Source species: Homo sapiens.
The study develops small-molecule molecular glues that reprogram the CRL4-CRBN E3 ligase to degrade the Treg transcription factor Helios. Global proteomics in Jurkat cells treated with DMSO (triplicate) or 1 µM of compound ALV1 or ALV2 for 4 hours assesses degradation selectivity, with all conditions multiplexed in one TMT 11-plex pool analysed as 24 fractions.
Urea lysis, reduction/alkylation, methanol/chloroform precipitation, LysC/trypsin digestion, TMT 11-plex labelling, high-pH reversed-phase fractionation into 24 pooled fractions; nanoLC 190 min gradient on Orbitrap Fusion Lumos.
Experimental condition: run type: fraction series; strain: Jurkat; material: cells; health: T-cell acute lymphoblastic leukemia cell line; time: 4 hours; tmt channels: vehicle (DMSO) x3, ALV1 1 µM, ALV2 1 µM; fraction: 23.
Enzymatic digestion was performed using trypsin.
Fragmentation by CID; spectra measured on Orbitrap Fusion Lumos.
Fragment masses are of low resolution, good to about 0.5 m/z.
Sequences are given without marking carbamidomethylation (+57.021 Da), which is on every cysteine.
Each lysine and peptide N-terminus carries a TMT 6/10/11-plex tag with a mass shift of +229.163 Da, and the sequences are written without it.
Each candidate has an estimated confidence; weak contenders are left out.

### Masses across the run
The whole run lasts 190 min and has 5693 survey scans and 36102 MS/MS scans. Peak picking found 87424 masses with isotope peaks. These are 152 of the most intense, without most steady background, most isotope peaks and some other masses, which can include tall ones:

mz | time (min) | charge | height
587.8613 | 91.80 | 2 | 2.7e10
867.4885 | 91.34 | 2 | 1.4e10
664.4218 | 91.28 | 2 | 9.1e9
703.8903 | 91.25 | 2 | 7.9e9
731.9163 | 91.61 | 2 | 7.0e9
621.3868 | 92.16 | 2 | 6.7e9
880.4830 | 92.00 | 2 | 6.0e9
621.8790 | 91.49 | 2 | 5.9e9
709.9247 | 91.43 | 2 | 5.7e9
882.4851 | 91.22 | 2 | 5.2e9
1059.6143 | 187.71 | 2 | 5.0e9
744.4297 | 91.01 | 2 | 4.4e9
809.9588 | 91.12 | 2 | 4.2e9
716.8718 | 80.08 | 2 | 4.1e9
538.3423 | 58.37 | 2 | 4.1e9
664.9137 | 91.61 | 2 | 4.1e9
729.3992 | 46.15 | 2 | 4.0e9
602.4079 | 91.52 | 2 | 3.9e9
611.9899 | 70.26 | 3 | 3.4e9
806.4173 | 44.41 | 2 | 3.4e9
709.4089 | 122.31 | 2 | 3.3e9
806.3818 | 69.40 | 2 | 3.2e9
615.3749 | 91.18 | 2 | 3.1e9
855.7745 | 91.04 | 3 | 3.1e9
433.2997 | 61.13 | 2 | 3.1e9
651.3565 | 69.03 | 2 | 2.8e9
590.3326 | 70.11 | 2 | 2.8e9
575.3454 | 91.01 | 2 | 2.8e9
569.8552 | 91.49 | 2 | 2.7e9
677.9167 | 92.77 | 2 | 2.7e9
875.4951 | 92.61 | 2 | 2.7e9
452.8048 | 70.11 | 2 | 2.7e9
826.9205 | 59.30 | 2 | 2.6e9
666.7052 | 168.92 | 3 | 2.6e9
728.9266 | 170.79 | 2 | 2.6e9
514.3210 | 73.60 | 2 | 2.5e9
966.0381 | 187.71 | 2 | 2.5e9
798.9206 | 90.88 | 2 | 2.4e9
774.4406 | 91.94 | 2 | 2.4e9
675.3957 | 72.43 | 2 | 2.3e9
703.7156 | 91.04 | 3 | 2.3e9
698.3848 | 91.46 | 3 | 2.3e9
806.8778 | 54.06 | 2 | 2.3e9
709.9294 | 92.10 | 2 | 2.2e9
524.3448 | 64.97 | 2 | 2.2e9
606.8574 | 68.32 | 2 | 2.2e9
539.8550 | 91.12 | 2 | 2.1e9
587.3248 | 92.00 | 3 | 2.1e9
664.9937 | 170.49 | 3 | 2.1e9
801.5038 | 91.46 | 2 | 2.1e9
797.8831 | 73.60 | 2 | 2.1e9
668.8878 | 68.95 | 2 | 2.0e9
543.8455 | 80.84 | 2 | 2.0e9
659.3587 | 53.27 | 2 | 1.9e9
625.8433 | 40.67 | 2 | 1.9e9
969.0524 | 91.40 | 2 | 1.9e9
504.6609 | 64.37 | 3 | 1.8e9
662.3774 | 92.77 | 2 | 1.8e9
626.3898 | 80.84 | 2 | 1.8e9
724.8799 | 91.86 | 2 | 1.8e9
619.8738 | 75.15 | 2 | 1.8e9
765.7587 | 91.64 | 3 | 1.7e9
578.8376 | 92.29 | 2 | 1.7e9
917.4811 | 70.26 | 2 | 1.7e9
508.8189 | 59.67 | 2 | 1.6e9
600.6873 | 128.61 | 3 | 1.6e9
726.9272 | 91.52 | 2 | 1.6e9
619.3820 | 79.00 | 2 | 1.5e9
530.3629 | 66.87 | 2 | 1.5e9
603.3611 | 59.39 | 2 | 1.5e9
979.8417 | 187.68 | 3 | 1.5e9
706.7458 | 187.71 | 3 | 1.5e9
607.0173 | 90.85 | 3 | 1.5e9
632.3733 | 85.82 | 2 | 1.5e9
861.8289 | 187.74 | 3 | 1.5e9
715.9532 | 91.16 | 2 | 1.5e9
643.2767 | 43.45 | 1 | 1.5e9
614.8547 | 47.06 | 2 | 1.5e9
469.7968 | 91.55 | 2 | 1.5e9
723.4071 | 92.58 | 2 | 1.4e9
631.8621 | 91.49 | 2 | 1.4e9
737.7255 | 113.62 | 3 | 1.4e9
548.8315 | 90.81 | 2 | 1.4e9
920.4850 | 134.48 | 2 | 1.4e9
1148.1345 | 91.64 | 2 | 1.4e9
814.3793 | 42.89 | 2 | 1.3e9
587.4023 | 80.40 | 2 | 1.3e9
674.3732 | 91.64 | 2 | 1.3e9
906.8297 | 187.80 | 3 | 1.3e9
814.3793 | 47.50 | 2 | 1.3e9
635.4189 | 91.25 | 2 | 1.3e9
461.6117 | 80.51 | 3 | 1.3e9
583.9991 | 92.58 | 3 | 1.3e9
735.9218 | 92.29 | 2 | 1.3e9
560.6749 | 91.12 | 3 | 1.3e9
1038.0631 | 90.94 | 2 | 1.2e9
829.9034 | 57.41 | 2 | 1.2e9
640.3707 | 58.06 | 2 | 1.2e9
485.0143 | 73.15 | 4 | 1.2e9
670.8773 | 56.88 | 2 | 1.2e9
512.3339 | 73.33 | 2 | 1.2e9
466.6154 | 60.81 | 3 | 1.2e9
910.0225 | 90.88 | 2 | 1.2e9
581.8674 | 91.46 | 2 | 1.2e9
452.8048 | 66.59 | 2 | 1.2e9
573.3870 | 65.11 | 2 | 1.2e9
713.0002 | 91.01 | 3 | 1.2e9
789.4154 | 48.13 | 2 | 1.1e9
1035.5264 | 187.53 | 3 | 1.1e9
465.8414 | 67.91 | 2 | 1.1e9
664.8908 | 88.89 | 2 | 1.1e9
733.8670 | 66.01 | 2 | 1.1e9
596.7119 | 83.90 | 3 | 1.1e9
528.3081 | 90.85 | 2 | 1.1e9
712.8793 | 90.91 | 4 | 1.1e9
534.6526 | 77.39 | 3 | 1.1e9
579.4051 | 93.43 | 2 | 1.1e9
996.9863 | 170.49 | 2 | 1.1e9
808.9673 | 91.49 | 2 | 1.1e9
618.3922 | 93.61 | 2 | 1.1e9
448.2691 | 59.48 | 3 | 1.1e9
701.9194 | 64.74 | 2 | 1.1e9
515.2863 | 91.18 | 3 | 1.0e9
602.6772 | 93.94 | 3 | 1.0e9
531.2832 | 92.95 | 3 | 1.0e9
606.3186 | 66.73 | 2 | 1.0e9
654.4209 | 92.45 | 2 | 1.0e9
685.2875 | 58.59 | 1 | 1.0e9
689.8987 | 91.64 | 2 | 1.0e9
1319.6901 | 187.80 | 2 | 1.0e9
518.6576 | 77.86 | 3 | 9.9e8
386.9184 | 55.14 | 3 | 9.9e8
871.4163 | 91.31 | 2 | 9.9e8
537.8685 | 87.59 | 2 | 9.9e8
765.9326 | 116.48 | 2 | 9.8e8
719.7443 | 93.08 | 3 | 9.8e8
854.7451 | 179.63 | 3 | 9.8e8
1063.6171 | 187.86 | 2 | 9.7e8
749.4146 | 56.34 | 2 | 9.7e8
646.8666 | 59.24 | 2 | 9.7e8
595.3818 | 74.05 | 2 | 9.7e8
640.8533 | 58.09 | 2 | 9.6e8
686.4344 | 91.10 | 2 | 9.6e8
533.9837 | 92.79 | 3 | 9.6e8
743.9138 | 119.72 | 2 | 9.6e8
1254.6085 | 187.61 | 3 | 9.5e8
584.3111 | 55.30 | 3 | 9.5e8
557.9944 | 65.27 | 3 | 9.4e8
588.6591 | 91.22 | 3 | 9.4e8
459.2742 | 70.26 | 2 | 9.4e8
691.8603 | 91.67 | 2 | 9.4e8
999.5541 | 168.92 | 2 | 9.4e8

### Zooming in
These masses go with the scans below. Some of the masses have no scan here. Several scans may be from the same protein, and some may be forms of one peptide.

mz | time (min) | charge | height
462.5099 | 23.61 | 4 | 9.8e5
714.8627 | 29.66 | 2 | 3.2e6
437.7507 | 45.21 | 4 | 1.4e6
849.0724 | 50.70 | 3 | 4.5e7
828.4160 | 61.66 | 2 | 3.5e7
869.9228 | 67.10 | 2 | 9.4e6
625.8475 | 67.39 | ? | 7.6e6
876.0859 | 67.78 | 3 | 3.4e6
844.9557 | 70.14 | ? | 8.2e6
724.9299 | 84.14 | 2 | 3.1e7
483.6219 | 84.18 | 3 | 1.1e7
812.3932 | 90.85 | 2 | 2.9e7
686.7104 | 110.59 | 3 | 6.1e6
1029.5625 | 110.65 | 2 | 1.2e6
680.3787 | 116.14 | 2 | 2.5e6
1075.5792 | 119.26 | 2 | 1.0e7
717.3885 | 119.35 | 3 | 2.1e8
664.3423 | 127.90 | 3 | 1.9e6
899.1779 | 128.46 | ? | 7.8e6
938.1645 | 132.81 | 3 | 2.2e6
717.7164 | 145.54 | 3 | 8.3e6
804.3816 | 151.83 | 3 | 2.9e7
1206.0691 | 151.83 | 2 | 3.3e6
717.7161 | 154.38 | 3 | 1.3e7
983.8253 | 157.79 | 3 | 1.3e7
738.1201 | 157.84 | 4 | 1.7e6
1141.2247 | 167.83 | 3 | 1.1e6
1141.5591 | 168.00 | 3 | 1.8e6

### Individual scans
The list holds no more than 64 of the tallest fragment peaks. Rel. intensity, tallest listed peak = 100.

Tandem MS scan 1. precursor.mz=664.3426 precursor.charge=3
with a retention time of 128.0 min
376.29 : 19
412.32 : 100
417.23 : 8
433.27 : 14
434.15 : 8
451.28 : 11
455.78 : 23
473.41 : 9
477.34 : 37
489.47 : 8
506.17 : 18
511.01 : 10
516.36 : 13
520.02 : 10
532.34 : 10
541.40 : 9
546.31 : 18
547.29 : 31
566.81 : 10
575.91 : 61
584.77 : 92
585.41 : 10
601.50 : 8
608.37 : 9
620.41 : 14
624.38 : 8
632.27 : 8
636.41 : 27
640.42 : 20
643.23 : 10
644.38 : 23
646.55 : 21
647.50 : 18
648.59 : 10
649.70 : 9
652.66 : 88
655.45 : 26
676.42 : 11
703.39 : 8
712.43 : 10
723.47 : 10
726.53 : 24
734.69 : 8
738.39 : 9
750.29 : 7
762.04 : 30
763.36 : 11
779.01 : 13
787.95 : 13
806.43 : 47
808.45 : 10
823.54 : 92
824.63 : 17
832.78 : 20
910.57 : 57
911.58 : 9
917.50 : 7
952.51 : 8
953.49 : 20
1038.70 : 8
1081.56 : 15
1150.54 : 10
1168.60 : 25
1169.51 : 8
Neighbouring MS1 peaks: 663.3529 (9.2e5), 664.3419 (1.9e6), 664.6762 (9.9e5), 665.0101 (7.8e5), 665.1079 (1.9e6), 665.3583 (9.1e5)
Match: MSQDDFQSPPIVELR, probability 99%
Source protein: Engulfment and cell motility protein 2 (ELMO2, Q96JJ3)
Labelled peaks: y7++ = 412.32 | y3 = 417.23 | y8++ = 455.78 | b6++ = 477.34 | y4 = 516.36 | y9++ = 520.02 | b7-H2O++ = 532.34 | b7++ = 541.40 | b8-H2O++ = 575.91 | b8++ = 584.77 | b9-H2O++ = 624.38 | y6 = 726.53 | b11++ = 738.39 | b12-H2O++ = 779.01 | b12++ = 787.95 | b5 = 806.43 | y7 = 823.54 | y7 iso1 = 824.63 | y8 = 910.57 | y8 iso1 = 911.58 | b6 = 953.49 | y9 = 1038.70 | b7 = 1081.56 | b8-H2O = 1150.54 | b8 = 1168.60 | b8 iso1 = 1169.51

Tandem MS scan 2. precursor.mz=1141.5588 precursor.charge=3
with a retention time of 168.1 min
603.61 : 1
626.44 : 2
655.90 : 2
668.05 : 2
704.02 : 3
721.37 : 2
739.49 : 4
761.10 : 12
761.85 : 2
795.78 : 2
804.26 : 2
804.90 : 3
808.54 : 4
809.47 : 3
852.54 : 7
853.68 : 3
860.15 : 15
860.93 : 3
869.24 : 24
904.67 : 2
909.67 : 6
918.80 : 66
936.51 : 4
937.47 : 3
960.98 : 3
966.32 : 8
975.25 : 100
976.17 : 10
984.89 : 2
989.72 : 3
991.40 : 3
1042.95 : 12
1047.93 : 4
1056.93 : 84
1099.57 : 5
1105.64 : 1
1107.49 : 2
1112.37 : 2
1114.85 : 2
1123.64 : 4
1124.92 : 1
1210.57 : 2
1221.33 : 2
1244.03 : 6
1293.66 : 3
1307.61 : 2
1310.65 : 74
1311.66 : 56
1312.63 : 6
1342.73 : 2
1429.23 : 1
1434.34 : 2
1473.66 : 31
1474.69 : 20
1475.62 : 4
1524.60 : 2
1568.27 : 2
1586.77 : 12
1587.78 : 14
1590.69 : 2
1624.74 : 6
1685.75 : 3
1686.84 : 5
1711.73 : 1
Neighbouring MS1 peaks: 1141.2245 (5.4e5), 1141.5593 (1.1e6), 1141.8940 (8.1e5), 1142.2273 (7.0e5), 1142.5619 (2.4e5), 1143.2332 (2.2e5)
Match: EGPIIIHTDEADSEVLYPNYQSCWSLR via the M+1 peak, probability 95%
Source protein: Lysophosphatidic acid phosphatase type 6 (ACP6, Q9NPH0)
Labelled peaks: b4 = 626.44 | y10++ = 655.90 | b5 = 739.49 | b12++ = 761.10 | b13++ = 804.90 | y6 = 808.54 | b6 = 852.54 | b6 iso1 = 853.68 | b14-H2O++ = 860.15 | b14++ = 869.24 | b15-H2O++ = 909.67 | b15++ = 918.80 | y7 = 936.51 | y7 iso1 = 937.47 | b16++ = 975.25 | b7 = 989.72 | b17++ = 1056.93 | y8 = 1099.57 | y10-NH3 = 1293.66 | y10 = 1310.65 | y10 iso1 = 1311.66 | y11 = 1473.66 | y11 iso1 = 1474.69 | y12 = 1586.77 | y12 iso1 = 1587.78 | y13 = 1685.75

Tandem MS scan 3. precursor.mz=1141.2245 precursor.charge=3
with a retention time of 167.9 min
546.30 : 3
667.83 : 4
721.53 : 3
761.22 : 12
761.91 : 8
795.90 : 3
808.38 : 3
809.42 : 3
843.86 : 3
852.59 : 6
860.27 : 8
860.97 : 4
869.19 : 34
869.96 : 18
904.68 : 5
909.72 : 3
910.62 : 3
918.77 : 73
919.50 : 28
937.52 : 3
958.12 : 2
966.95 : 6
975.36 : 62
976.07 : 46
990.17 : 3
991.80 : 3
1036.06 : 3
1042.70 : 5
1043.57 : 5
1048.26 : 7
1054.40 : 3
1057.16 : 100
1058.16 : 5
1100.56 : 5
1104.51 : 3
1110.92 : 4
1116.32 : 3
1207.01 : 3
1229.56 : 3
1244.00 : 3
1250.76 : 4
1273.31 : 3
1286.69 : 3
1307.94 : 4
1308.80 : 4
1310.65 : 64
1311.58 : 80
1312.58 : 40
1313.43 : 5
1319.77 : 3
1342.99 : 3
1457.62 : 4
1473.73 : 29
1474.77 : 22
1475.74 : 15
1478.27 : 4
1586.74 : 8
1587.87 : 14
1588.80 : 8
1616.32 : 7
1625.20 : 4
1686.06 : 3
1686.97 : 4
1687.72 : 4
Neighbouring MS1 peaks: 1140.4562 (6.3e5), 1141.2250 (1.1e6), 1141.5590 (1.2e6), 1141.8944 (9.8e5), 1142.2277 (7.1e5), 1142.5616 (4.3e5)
Match: EGPIIIHTDEADSEVLYPNYQSCWSLR, probability 90%
Source protein: Lysophosphatidic acid phosphatase type 6 (ACP6, Q9NPH0)
Labelled peaks: b12++ = 761.22 | y6 = 808.38 | b6 = 852.59 | b14-H2O++ = 860.27 | b14++ = 869.19 | b15++ = 918.77 | y7-NH3 = 919.50 | b16++ = 975.36 | b21++ = 1307.94 | y10 = 1310.65 | y11 = 1473.73 | y11 iso1 = 1474.77 | y12 = 1586.74

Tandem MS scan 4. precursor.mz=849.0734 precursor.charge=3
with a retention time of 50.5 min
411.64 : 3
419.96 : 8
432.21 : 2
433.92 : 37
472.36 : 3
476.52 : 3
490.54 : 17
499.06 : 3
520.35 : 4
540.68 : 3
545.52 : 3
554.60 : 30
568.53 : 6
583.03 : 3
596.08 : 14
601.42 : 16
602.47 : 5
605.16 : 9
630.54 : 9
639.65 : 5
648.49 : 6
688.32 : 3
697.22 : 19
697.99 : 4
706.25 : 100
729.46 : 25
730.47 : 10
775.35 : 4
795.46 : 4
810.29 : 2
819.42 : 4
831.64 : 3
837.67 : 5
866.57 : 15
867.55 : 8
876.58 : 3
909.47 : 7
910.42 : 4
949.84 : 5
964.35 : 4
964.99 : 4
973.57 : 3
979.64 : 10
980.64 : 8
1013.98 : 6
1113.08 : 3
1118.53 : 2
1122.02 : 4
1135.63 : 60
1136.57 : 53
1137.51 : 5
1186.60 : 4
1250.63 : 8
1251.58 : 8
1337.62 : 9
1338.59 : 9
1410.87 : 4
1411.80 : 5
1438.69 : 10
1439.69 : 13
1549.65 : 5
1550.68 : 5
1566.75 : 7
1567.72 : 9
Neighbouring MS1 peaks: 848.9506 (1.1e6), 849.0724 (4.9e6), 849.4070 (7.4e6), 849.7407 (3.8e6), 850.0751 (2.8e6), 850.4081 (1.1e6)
Match: ELEQHIQTSDPENFQSEER, probability 99%
Source protein: Ubiquitin carboxyl-terminal hydrolase 47 (USP47, Q96K76)
Labelled peaks: b5++ = 433.92 | b2 = 472.36 | b6++ = 490.54 | y4 = 520.35 | b7++ = 554.60 | y9++ = 568.53 | b8-H2O++ = 596.08 | b3 = 601.42 | b3 iso1 = 602.47 | b8++ = 605.16 | b10-H2O++ = 697.22 | b10++ = 706.25 | b4 = 729.46 | b4 iso1 = 730.47 | y6 = 795.46 | b5 = 866.57 | b5 iso1 = 867.55 | y7 = 909.47 | y7 iso1 = 910.42 | b6 = 979.64 | y9-NH3 = 1118.53 | y9 = 1135.63 | y9 iso1 = 1136.57 | y10 = 1250.63 | y10 iso1 = 1251.58 | y11 = 1337.62 | y11 iso1 = 1338.59 | b10 = 1410.87 | y12 = 1438.69 | y13 = 1566.75

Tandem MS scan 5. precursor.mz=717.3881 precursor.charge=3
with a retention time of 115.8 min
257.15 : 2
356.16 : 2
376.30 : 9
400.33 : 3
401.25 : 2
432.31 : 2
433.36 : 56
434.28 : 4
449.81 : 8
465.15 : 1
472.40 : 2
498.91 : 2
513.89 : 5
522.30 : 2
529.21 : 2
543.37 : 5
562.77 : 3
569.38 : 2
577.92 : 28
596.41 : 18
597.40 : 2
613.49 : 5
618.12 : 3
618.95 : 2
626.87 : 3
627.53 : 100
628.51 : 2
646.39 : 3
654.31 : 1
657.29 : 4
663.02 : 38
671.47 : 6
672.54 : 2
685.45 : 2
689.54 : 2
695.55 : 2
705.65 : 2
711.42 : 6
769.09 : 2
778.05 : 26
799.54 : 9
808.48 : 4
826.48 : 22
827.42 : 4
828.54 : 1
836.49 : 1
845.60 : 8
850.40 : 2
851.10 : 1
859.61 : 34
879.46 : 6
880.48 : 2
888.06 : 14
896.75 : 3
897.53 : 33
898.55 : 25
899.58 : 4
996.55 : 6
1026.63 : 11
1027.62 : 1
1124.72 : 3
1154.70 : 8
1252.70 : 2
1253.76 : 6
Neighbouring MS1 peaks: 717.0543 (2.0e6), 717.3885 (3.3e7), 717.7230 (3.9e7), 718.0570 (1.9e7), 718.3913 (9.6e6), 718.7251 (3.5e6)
Match: ELAQQVQQVADDYGK, probability 99%
Source protein: Probable ATP-dependent RNA helicase DDX17 (DDX17, Q92841)
Labelled peaks: y1 = 376.30 | y2 = 433.36 | y2 iso1 = 434.28 | b2 = 472.40 | b7++ = 513.89 | b3 = 543.37 | y8++ = 562.77 | b8++ = 577.92 | y3 = 596.41 | y3 iso1 = 597.40 | y9++ = 626.87 | b9++ = 627.53 | b10++ = 663.02 | b4 = 671.47 | b4 iso1 = 672.54 | b12-H2O++ = 769.09 | b12++ = 778.05 | b5 = 799.54 | y5-H2O = 808.48 | y5 = 826.48 | y5 iso1 = 827.42 | b13++ = 859.61 | y14++ = 896.75 | y6 = 897.53 | y7 = 996.55 | b7 = 1026.63 | b7 iso1 = 1027.62 | y8 = 1124.72 | b8 = 1154.70 | y9 = 1252.70 | b9 = 1253.76

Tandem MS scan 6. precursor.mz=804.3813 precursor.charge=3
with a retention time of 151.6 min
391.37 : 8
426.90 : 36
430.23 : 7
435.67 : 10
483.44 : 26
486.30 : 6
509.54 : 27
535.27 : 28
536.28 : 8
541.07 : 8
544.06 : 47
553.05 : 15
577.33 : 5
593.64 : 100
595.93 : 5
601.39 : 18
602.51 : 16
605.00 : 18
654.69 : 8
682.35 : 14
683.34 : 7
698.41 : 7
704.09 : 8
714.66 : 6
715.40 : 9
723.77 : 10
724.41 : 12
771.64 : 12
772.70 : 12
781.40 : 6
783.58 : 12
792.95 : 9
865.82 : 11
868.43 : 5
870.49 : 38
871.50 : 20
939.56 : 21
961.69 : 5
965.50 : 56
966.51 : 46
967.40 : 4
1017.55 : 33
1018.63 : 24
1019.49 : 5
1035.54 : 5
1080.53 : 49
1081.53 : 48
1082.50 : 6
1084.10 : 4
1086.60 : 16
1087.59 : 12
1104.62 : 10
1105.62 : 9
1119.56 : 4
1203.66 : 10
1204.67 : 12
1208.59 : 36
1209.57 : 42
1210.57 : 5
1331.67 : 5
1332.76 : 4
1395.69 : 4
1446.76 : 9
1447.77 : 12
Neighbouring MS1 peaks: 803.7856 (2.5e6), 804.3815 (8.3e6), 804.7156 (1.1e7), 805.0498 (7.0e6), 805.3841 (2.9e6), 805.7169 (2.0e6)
Match: GAQDPTAFSVQDPWFCEAR, probability 99%
Source protein: Lysine-rich nucleolar protein 1 (KNOP1, Q1ED39)
Labelled peaks: y7++ = 483.44 | b3 = 486.30 | b8++ = 509.54 | y4 = 535.27 | y4 iso1 = 536.28 | b9-H2O++ = 544.06 | b9++ = 553.05 | b10-H2O++ = 593.64 | y9-H2O++ = 595.93 | b4 = 601.39 | y9++ = 605.00 | y10++ = 654.69 | y5 = 682.35 | y5 iso1 = 683.34 | b5 = 698.41 | b12++ = 723.77 | y12++ = 771.64 | b13++ = 772.70 | b6-H2O = 781.40 | b14++ = 865.82 | y6 = 868.43 | b7 = 870.49 | b7 iso1 = 871.50 | y7 = 965.50 | b8 = 1017.55 | b8 iso1 = 1018.63 | y8 = 1080.53 | b9-H2O = 1086.60 | b9-H2O iso1 = 1087.59 | b9 = 1104.62 | b10 = 1203.66 | y9 = 1208.59 | b11 = 1331.67 | b11 iso1 = 1332.76 | b12 = 1446.76

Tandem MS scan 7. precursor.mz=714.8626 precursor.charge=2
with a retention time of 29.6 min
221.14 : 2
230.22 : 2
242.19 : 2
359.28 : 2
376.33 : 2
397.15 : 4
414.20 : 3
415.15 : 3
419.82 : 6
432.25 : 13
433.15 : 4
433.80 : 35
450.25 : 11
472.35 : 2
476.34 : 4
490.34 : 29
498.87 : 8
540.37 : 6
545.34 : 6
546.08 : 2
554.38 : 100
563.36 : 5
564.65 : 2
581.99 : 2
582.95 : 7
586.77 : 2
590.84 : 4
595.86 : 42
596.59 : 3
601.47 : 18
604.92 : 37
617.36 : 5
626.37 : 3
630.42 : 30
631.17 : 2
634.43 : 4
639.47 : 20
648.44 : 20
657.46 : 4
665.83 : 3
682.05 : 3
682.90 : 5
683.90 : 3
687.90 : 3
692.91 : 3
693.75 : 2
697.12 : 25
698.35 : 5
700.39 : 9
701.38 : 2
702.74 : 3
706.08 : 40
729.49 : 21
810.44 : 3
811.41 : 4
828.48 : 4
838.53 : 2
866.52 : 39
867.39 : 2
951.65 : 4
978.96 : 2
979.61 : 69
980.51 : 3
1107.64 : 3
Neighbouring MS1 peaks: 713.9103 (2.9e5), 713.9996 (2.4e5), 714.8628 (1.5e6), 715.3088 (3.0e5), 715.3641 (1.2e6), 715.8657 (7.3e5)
Against scan 4, this peptide measures about 1116.49 Da lighter. The peaks in common include scan 4's b3, b4, b5, b5++, b6, b6++, b7++ and b8++. Shifted by that mass: scan 4's y11 to 221.14 (y2 here), y13 to 450.25 (y4 here).
Match: ELEQHIQTSD, probability 99%
Source protein: Ubiquitin carboxyl-terminal hydrolase 47 (USP47, Q96K76)
Labelled peaks: y2 = 221.14 | b1 = 359.28 | y4-H2O = 432.25 | b5++ = 433.80 | y4 = 450.25 | b2 = 472.35 | b6++ = 490.34 | y5-H2O = 545.34 | b7++ = 554.38 | y5 = 563.36 | b3 = 601.47 | b8++ = 604.92 | b9-H2O++ = 639.47 | b9++ = 648.44 | y6 = 700.39 | prec-H2O++ = 706.08 | b4 = 729.49 | y7-H2O = 810.44 | y7-NH3 = 811.41 | y7 = 828.48 | a5 = 838.53 | b5 = 866.52 | b5 iso1 = 867.39 | a6 = 951.65 | b6 = 979.61 | b6 iso1 = 980.51 | b7 = 1107.64

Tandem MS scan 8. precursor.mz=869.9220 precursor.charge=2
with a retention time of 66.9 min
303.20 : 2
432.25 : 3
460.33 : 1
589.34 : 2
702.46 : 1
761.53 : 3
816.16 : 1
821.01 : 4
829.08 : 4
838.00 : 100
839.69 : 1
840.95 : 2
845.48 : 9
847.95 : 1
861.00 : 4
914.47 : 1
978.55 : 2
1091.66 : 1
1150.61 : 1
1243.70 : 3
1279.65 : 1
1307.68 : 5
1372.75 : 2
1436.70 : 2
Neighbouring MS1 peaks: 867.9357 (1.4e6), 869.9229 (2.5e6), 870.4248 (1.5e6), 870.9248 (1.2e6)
Match: TEELM(ox)ELTDEQR, probability 90%
Source protein: Ubiquitin carboxyl-terminal hydrolase 47 (USP47, Q96K76)
Labelled peaks: y3 = 432.25 | b2 = 460.33 | b3 = 589.34 | b4 = 702.46 | y6 = 761.53 | prec-H2O++ = 861.00 | b6 = 978.55 | b7 = 1091.66 | b9 = 1307.68 | b10 = 1436.70

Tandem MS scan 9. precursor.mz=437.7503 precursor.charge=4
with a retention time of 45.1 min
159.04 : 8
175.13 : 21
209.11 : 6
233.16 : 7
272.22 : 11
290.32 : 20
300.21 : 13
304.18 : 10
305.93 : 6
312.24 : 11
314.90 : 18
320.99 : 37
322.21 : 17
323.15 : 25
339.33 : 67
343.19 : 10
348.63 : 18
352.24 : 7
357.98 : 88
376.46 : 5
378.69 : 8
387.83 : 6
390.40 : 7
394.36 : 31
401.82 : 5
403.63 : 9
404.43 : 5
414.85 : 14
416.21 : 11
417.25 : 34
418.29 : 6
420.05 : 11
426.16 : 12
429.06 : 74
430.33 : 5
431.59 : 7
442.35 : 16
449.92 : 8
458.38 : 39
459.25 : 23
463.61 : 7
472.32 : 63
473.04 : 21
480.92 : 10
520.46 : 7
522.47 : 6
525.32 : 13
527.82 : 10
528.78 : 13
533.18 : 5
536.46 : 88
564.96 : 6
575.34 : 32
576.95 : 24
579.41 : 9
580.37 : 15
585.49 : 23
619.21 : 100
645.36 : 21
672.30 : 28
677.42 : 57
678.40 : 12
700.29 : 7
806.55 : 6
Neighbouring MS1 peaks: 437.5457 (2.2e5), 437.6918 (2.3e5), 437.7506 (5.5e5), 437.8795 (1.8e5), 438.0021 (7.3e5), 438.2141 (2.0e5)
Match: IVHINHQPYLER, probability 99%
Source protein: Probable ATP-dependent RNA helicase DDX17 (DDX17, Q92841)
Labelled peaks: y1 = 175.13 | y3++ = 209.11 | b3++ = 290.32 | y2 = 304.18 | y5++ = 339.33 | b1 = 343.19 | b7+++ = 357.98 | y6++ or b5++ = 403.63 | y3 = 417.25 | y3 iso1 = 418.29 | b2 = 442.35 | y8++ = 528.78 | b7++ = 536.46 | b3 = 579.41 | y4 = 580.37 | y5 = 677.42 | y5 iso1 = 678.40 | b5 = 806.55

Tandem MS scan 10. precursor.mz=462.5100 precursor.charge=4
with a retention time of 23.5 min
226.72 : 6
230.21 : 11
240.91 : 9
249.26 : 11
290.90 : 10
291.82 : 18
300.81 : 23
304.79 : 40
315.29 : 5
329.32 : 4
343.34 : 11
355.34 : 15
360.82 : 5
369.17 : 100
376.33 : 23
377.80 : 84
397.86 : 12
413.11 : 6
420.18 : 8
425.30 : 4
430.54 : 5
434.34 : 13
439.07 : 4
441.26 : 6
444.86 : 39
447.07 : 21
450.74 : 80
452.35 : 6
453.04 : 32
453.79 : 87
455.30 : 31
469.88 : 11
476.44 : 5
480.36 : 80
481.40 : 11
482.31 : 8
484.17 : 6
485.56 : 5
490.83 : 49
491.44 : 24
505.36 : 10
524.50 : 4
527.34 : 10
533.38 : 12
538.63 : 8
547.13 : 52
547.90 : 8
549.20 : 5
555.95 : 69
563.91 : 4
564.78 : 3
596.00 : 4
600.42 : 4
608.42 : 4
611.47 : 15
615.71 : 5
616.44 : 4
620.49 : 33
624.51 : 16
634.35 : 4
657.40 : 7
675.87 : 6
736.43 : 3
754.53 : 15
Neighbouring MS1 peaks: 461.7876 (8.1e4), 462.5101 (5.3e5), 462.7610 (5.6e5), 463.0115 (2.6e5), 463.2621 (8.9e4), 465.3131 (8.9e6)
Match: IHQEGDALPGHSK, probability 99%
Source protein: Lysine-rich nucleolar protein 1 (KNOP1, Q1ED39)
Labelled peaks: b2++ = 240.91 | y3++ = 300.81 | b3++ = 304.79 | a1 = 315.29 | b1 = 343.34 | b4++ = 369.17 | y1 = 376.33 | y5++ = 377.80 | b5++ = 397.86 | y6++ = 434.34 | a2 = 452.35 | b6++ = 455.30 | y7++ = 469.88 | b2 = 480.36 | b2 iso1 = 481.40 | b7++ = 490.83 | y8++ = 527.34 | y9++ = 555.95 | b9++ = 596.00 | y3 = 600.42 | b3 = 608.42 | y10++ = 620.49 | b10++ = 624.51 | y4 = 657.40 | y5 = 754.53

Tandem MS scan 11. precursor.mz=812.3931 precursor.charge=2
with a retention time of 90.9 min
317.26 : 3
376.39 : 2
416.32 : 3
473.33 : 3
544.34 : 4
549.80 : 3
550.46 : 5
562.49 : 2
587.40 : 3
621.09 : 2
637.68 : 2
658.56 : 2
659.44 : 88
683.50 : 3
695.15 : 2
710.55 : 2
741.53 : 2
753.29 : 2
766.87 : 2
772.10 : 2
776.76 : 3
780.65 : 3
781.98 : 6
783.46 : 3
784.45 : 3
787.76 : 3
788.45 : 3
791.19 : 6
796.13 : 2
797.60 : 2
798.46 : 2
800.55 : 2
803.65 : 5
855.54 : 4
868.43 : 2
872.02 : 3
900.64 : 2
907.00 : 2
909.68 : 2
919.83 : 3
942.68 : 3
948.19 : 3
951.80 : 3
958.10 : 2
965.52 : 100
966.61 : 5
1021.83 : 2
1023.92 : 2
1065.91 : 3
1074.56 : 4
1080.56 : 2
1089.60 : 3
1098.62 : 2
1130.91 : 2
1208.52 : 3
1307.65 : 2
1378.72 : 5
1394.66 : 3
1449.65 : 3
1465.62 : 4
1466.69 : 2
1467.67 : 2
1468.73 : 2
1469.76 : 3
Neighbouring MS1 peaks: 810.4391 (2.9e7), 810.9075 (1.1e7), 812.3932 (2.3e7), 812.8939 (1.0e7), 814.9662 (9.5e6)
Relative to scan 6, the neutral mass is about 787.35 Da lighter. The peaks in common include that scan's y7 and y9. Moved by the same mass: scan 6's b9 to 317.26 (b1 here), b10 to 416.32 (b2 here), b11 to 544.34 (b3 here), b12 to 659.44 (b4 here).
Match: SVQDPWFCEAR, probability 99%
Source protein: Lysine-rich nucleolar protein 1 (KNOP1, Q1ED39)
Labelled peaks: b1 = 317.26 | b2 = 416.32 | b3 = 544.34 | b4 = 659.44 | prec-H2O++ = 803.65 | b6 = 942.68 | y7 = 965.52 | y7 iso1 = 966.61 | b7 = 1089.60 | y9 = 1208.52 | b9 = 1378.72 | b10 = 1449.65

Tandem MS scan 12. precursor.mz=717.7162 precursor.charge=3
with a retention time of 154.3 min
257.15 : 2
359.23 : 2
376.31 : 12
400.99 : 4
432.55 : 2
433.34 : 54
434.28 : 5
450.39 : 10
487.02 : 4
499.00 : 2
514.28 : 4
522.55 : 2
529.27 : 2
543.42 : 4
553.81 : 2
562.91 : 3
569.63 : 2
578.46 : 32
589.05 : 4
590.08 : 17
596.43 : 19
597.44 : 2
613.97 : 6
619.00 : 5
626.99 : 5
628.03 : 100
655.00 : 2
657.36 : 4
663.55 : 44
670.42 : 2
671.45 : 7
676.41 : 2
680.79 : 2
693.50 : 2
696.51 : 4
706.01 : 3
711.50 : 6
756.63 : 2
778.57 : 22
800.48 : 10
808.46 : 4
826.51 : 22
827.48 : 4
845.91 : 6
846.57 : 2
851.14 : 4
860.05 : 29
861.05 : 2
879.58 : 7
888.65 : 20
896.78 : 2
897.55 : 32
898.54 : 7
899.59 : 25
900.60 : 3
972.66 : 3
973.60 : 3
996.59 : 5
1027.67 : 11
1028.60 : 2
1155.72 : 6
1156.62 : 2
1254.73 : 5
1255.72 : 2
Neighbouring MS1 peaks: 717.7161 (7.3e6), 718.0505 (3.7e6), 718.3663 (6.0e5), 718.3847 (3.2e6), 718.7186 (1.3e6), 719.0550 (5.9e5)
Compared with scan 5, this peptide measures about 0.98 Da heavier. Recurring here: that scan's y1, y2, y3, y5, y6, y7, y8++ and y9++.
Match: ELAQQ(deam)VQQVADDYGK, probability 90%; else ELAQ(deam)QVQQVADDYGK, probability 10%
Source protein: Probable ATP-dependent RNA helicase DDX17 (DDX17, Q92841)
Labelled peaks (best match): y1 = 376.31 | y2 = 433.34 | y2 iso1 = 434.28 | b6++ = 450.39 | y7++ = 499.00 | b7++ = 514.28 | b3 = 543.42 | y8++ = 562.91 | b8++ or y3-H2O = 578.46 | y3 = 596.43 | y3 iso1 = 597.44 | y9++ = 626.99 | b9++ = 628.03 | b10++ = 663.55 | b4 = 671.45 | y4-H2O = 693.50 | y4 = 711.50 | b12++ = 778.57 | b5 = 800.48 | y5-H2O = 808.46 | y5 = 826.51 | y5 iso1 = 827.48 | b13++ = 860.05 | b14++ = 888.65 | y6 = 897.55 | y6 iso1 = 898.54 | b6 = 899.59 | b6 iso1 = 900.60 | y7 = 996.59 | b7 = 1027.67 | b7 iso1 = 1028.60 | b8 = 1155.72 | b8 iso1 = 1156.62 | b9 = 1254.73 | b9 iso1 = 1255.72

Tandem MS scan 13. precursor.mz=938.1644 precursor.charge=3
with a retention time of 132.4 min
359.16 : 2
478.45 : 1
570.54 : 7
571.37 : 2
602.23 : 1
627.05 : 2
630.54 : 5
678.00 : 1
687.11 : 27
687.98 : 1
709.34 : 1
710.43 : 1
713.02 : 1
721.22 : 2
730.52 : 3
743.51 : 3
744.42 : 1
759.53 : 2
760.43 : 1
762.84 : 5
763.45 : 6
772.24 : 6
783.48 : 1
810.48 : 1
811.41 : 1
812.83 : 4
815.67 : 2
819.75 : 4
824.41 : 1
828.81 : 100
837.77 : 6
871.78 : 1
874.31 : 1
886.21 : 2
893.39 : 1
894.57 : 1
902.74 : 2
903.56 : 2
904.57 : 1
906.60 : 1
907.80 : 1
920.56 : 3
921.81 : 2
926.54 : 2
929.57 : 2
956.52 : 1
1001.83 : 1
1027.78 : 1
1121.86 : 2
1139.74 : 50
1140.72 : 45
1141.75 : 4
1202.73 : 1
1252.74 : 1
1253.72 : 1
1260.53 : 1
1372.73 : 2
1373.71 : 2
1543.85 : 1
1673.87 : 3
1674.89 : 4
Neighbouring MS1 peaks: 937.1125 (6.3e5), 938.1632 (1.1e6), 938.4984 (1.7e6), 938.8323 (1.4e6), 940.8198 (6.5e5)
Match: EPTSVSENEGISTIPSPVTSPVLSR, probability 90%
Source protein: Phospholipase DDHD1 (DDHD1, Q8NEL9)
Labelled peaks: y11++ = 570.54 | b10++ = 630.54 | b11++ = 687.11 | b12++ = 730.52 | b5 = 743.51 | b5 iso1 = 744.42 | y7 = 759.53 | y7 iso1 = 760.43 | b14-H2O++ = 828.81 | b14++ = 837.77 | b16-H2O++ = 920.56 | y11 = 1139.74 | y11 iso1 = 1140.72 | y12 = 1252.74 | y12 iso1 = 1253.72 | b11 = 1372.73 | b11 iso1 = 1373.71 | b14 = 1673.87

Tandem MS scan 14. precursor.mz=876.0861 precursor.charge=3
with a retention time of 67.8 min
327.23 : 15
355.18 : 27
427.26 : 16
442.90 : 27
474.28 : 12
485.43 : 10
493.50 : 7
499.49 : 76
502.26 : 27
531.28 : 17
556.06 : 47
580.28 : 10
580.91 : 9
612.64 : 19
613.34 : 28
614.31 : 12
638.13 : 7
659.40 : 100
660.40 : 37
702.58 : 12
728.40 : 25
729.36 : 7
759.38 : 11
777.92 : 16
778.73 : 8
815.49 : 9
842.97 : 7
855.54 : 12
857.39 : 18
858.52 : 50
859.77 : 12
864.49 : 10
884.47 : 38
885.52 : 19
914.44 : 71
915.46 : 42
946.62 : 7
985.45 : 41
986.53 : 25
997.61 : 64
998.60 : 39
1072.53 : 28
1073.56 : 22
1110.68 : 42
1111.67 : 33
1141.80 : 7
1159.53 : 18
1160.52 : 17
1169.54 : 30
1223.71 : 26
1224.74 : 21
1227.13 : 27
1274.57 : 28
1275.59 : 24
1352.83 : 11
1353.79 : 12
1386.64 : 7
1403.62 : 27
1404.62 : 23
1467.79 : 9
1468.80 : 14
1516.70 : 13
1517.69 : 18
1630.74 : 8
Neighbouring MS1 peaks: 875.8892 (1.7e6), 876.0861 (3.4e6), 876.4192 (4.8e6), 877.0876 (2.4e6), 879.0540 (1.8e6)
Match: DGEQPQILLEDSSAGEDSVHDR, probability 99%
Source protein: Ubiquitin carboxyl-terminal hydrolase 47 (USP47, Q96K76)
Labelled peaks: y3 = 427.26 | b6++ = 442.90 | y9++ = 493.50 | b7++ = 499.49 | b3 = 531.28 | b8++ = 556.06 | y11++ = 580.28 | b9++ = 612.64 | y5 = 613.34 | y5 iso1 = 614.31 | y12++ = 638.13 | b4 = 659.40 | b4 iso1 = 660.40 | y13++ = 702.58 | y6 = 728.40 | y6 iso1 = 729.36 | b12++ = 777.92 | y15++ = 815.49 | y7 = 857.39 | b6 = 884.47 | y8 = 914.44 | y8 iso1 = 915.46 | y9 = 985.45 | y9 iso1 = 986.53 | b7 = 997.61 | b7 iso1 = 998.60 | y10 = 1072.53 | y10 iso1 = 1073.56 | b8 = 1110.68 | b8 iso1 = 1111.67 | y21++ = 1141.80 | y11 = 1159.53 | b20++ = 1169.54 | b9 = 1223.71 | b9 iso1 = 1224.74 | y12 = 1274.57 | y12 iso1 = 1275.59 | b10 = 1352.83 | y13-NH3 = 1386.64 | y13 = 1403.62 | y13 iso1 = 1404.62 | b11 = 1467.79 | y14 = 1516.70

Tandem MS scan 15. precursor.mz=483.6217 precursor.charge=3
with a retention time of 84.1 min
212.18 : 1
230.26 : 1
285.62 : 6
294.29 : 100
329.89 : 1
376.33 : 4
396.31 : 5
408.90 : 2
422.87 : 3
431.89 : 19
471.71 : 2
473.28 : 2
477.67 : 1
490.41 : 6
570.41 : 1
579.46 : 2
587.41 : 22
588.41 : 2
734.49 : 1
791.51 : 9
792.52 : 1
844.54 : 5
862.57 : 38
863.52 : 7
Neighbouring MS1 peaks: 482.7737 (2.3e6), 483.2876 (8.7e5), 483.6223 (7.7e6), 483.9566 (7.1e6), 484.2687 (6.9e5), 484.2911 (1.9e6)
Match: IYLDGAPNK, probability 99%
Source protein: Ubiquitin carboxyl-terminal hydrolase 47 (USP47, Q96K76)
Labelled peaks: y3++ = 294.29 | y1 = 376.33 | b5++ = 396.31 | b6-H2O++ = 422.87 | b6++ = 431.89 | y2 = 490.41 | y3 = 587.41 | y3 iso1 = 588.41 | b4 = 734.49 | b5 = 791.51 | b5 iso1 = 792.52 | b6-H2O = 844.54 | b6 = 862.57 | b6 iso1 = 863.52

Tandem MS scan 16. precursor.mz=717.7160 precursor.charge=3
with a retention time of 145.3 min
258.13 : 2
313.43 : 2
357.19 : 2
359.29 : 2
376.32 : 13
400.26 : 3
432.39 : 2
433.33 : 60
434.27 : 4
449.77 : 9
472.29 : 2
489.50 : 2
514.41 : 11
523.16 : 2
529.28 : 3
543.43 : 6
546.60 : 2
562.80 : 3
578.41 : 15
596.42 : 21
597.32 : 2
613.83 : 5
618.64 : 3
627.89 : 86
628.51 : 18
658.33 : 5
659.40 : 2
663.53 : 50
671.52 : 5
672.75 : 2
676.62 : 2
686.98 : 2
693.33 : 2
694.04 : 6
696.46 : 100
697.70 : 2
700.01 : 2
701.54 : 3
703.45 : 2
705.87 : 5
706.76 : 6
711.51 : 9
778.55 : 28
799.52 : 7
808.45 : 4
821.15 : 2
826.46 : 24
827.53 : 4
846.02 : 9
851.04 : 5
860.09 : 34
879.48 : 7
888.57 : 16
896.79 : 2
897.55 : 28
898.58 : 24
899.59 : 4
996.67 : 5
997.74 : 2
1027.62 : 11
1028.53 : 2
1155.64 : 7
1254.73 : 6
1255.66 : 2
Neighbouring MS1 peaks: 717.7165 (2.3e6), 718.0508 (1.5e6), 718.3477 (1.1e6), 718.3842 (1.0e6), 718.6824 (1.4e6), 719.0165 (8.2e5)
The same precursor as scan 12, but 9 min earlier. A modification may sit on another residue here, which would move the fragments between the two sites. Shared peaks include scan 12's y1, y2, y3, y4, y5, y6, y7 and y8++.
Match: ELAQQVQ(deam)QVADDYGK, probability 98%
Source protein: Probable ATP-dependent RNA helicase DDX17 (DDX17, Q92841)
Labelled peaks: b1 = 359.29 | y1 = 376.32 | y2 = 433.33 | y2 iso1 = 434.27 | b2 = 472.29 | b7++ = 514.41 | b3 = 543.43 | y8++ = 562.80 | b8++ or y3-H2O = 578.41 | y3 = 596.42 | y3 iso1 = 597.32 | b10++ = 663.53 | b4 = 671.52 | y4 = 711.51 | b12++ = 778.55 | b5 = 799.52 | y5-H2O = 808.45 | y5 = 826.46 | y5 iso1 = 827.53 | b13-H2O++ = 851.04 | b13++ = 860.09 | y6 = 897.55 | y7 = 996.67 | y7 iso1 = 997.74 | b7 = 1027.62 | b7 iso1 = 1028.53 | b8 = 1155.64 | b9 = 1254.73 | b9 iso1 = 1255.66

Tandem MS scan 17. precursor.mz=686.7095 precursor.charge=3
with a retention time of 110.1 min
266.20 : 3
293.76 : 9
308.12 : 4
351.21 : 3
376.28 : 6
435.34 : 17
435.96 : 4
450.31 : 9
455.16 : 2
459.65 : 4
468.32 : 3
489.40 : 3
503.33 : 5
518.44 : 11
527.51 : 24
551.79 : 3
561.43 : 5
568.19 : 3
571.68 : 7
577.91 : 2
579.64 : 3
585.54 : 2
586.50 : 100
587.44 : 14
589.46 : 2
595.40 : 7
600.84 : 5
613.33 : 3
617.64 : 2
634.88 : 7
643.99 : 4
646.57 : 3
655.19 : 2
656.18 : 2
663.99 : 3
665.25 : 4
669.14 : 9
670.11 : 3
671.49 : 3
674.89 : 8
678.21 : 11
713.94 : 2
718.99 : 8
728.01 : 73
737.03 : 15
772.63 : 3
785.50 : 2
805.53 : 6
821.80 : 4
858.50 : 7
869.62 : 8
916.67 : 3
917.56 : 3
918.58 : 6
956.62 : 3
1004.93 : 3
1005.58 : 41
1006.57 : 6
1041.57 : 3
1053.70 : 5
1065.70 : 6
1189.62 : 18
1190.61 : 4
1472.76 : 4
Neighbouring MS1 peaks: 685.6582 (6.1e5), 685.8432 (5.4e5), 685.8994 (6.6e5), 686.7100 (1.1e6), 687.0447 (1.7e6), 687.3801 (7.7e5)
Match: ETEGPDFPSPSVPLK, probability 99%
Source protein: Synaptotagmin-like protein 1 (SYTL1, Q8IYJ3)
Labelled peaks: y3++ = 293.76 | y1 = 376.28 | y6++ = 435.34 | y2 = 489.40 | b7++ = 503.33 | y8-H2O++ = 518.44 | y8++ = 527.51 | b8++ = 551.79 | a3 = 561.43 | y3 = 586.50 | y3 iso1 = 587.44 | b3 = 589.46 | b9++ = 595.40 | y9++ = 600.84 | b10-H2O++ = 634.88 | b10++ = 643.99 | b11-H2O++ = 678.21 | b12-H2O++ = 728.01 | b12++ = 737.03 | y5 = 772.63 | b13++ = 785.50 | b6 = 858.50 | y6 = 869.62 | y7 = 956.62 | b7 = 1005.58 | b7 iso1 = 1006.57 | y8 = 1053.70 | b9 = 1189.62 | b9 iso1 = 1190.61 | b12 = 1472.76

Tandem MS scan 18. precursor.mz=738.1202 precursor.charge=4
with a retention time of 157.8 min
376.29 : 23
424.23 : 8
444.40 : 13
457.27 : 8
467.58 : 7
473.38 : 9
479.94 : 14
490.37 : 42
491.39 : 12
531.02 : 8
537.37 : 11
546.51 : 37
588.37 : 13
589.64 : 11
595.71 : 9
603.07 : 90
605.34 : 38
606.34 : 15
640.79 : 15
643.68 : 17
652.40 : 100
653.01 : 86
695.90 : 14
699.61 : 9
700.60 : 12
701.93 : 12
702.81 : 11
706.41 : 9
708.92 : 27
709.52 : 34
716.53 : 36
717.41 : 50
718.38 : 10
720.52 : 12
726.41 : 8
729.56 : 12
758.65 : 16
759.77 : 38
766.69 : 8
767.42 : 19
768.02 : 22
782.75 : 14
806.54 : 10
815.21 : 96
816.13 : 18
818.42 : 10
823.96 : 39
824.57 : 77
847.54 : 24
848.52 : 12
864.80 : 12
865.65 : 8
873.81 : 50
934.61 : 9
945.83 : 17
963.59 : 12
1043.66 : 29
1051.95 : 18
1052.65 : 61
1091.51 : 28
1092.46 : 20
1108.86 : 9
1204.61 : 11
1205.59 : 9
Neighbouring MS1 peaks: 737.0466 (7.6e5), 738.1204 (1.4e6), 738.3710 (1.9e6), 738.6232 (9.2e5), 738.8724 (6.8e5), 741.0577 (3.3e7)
Match: NEDETSADLVETINENVIEDNK, probability 99%
Source protein: Activating transcription factor 7-interacting protein 1 (ATF7IP, Q6VMQ6)
Labelled peaks: y1 = 376.29 | b2 or y2-NH3 = 473.38 | y2 = 490.37 | y2 iso1 = 491.39 | y7++ = 531.02 | b3 or y3-NH3 = 588.37 | y3 = 605.34 | y3 iso1 = 606.34 | y9++ or b10++ = 652.40 | y10++ = 708.92 | b4 = 717.41 | b4 iso1 = 718.38 | y11++ = 759.77 | b12++ = 767.42 | b13-H2O++ or y12-H2O++ = 815.21 | b5 = 818.42 | y12++ or b13++ = 823.96 | y5 = 847.54 | y5 iso1 = 848.52 | y13++ = 873.81 | b15++ = 945.83 | b17++ = 1051.95 | b8 = 1091.51 | b8 iso1 = 1092.46 | b9 = 1204.61 | b9 iso1 = 1205.59

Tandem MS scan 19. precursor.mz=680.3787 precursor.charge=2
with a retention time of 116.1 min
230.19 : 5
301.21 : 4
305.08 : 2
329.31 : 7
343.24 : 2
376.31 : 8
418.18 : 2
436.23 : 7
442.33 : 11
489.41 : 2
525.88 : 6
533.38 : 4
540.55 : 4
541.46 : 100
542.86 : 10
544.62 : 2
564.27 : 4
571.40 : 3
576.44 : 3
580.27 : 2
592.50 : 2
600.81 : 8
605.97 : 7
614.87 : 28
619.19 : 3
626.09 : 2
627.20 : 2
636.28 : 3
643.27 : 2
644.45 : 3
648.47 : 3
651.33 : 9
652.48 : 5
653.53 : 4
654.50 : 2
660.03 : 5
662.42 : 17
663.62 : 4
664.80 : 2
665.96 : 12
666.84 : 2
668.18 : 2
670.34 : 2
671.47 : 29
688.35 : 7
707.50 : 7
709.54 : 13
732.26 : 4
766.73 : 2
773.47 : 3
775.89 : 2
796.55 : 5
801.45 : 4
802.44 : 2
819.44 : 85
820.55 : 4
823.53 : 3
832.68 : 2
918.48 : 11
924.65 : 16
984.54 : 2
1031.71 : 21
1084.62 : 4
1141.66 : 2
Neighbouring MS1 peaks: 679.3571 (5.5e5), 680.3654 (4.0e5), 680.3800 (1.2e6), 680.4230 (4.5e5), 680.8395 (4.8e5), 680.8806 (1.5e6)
Match: LVVPASQCGSL, probability 99%
Source protein: Poly(rC)-binding protein 2 (PCBP2, Q15366) (or a close relative)
Labelled peaks: y4 = 436.23 | b2 = 442.33 | b3 = 541.46 | y5 = 564.27 | y6 = 651.33 | prec-H2O++ = 671.47 | b5 = 709.54 | b6 = 796.55 | y8-H2O = 801.45 | y8 = 819.44 | y8 iso1 = 820.55 | y9 = 918.48 | b7 = 924.65 | b8 = 1084.62 | b9 = 1141.66

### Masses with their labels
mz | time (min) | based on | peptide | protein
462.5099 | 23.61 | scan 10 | IHQEGDALPGHSK | KNOP1
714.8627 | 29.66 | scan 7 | ELEQHIQTSD | USP47
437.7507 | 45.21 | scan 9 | IVHINHQPYLER | DDX17
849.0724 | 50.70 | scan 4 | ELEQHIQTSDPENFQSEER | USP47
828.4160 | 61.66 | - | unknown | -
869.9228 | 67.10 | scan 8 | TEELM(ox)ELTDEQR | USP47
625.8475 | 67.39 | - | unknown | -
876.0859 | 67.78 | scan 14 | DGEQPQILLEDSSAGEDSVHDR | USP47
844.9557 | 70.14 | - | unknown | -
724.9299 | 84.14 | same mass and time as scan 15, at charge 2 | IYLDGAPNK | USP47
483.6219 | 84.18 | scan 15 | IYLDGAPNK | USP47
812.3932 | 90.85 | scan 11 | SVQDPWFCEAR | KNOP1
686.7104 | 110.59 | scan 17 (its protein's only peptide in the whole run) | ETEGPDFPSPSVPLK | SYTL1 (rests on one peptide)
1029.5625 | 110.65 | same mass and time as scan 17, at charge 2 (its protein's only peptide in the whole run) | ETEGPDFPSPSVPLK | SYTL1 (rests on one peptide)
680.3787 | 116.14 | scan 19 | LVVPASQCGSL | PCBP2 (or a close relative)
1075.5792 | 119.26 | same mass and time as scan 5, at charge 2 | ELAQQVQQVADDYGK | DDX17
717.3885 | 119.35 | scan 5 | ELAQQVQQVADDYGK | DDX17
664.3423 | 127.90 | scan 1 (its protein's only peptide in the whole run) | MSQDDFQSPPIVELR | ELMO2 (rests on one peptide)
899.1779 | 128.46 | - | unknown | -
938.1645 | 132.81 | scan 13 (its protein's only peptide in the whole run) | EPTSVSENEGISTIPSPVTSPVLSR | DDHD1 (rests on one peptide)
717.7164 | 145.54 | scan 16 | ELAQQVQ(deam)QVADDYGK | DDX17
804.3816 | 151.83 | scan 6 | GAQDPTAFSVQDPWFCEAR | KNOP1
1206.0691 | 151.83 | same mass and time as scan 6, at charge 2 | GAQDPTAFSVQDPWFCEAR | KNOP1
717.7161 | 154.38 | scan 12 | ELAQQ(deam)VQQVADDYGK (site uncertain) | DDX17
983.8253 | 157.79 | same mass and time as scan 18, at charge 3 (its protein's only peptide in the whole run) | NEDETSADLVETINENVIEDNK | ATF7IP (rests on one peptide)
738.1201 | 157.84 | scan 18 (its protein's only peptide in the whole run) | NEDETSADLVETINENVIEDNK | ATF7IP (rests on one peptide)
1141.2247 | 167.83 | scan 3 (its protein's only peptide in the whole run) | EGPIIIHTDEADSEVLYPNYQSCWSLR | ACP6 (rests on one peptide)
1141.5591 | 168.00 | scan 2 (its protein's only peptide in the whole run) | EGPIIIHTDEADSEVLYPNYQSCWSLR via the M+1 peak | ACP6 (rests on one peptide)

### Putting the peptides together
- Scans 4, 7, 8, 14 and 15: 5 peptides of Ubiquitin carboxyl-terminal hydrolase 47 (USP47, Q96K76). These scans cover residues 131-152, 925-943, 1321-1332 and 1362-1370 of its 1375 residues.
- Scans 5, 9, 12 and 16: 2 peptides of Probable ATP-dependent RNA helicase DDX17 (DDX17, Q92841). These scans cover residues 230-241 and 255-269 of its 729 residues.
- Scans 6, 10 and 11: 3 peptides of Lysine-rich nucleolar protein 1 (KNOP1, Q1ED39). These scans cover residues 157-175 and 218-230 of its 458 residues.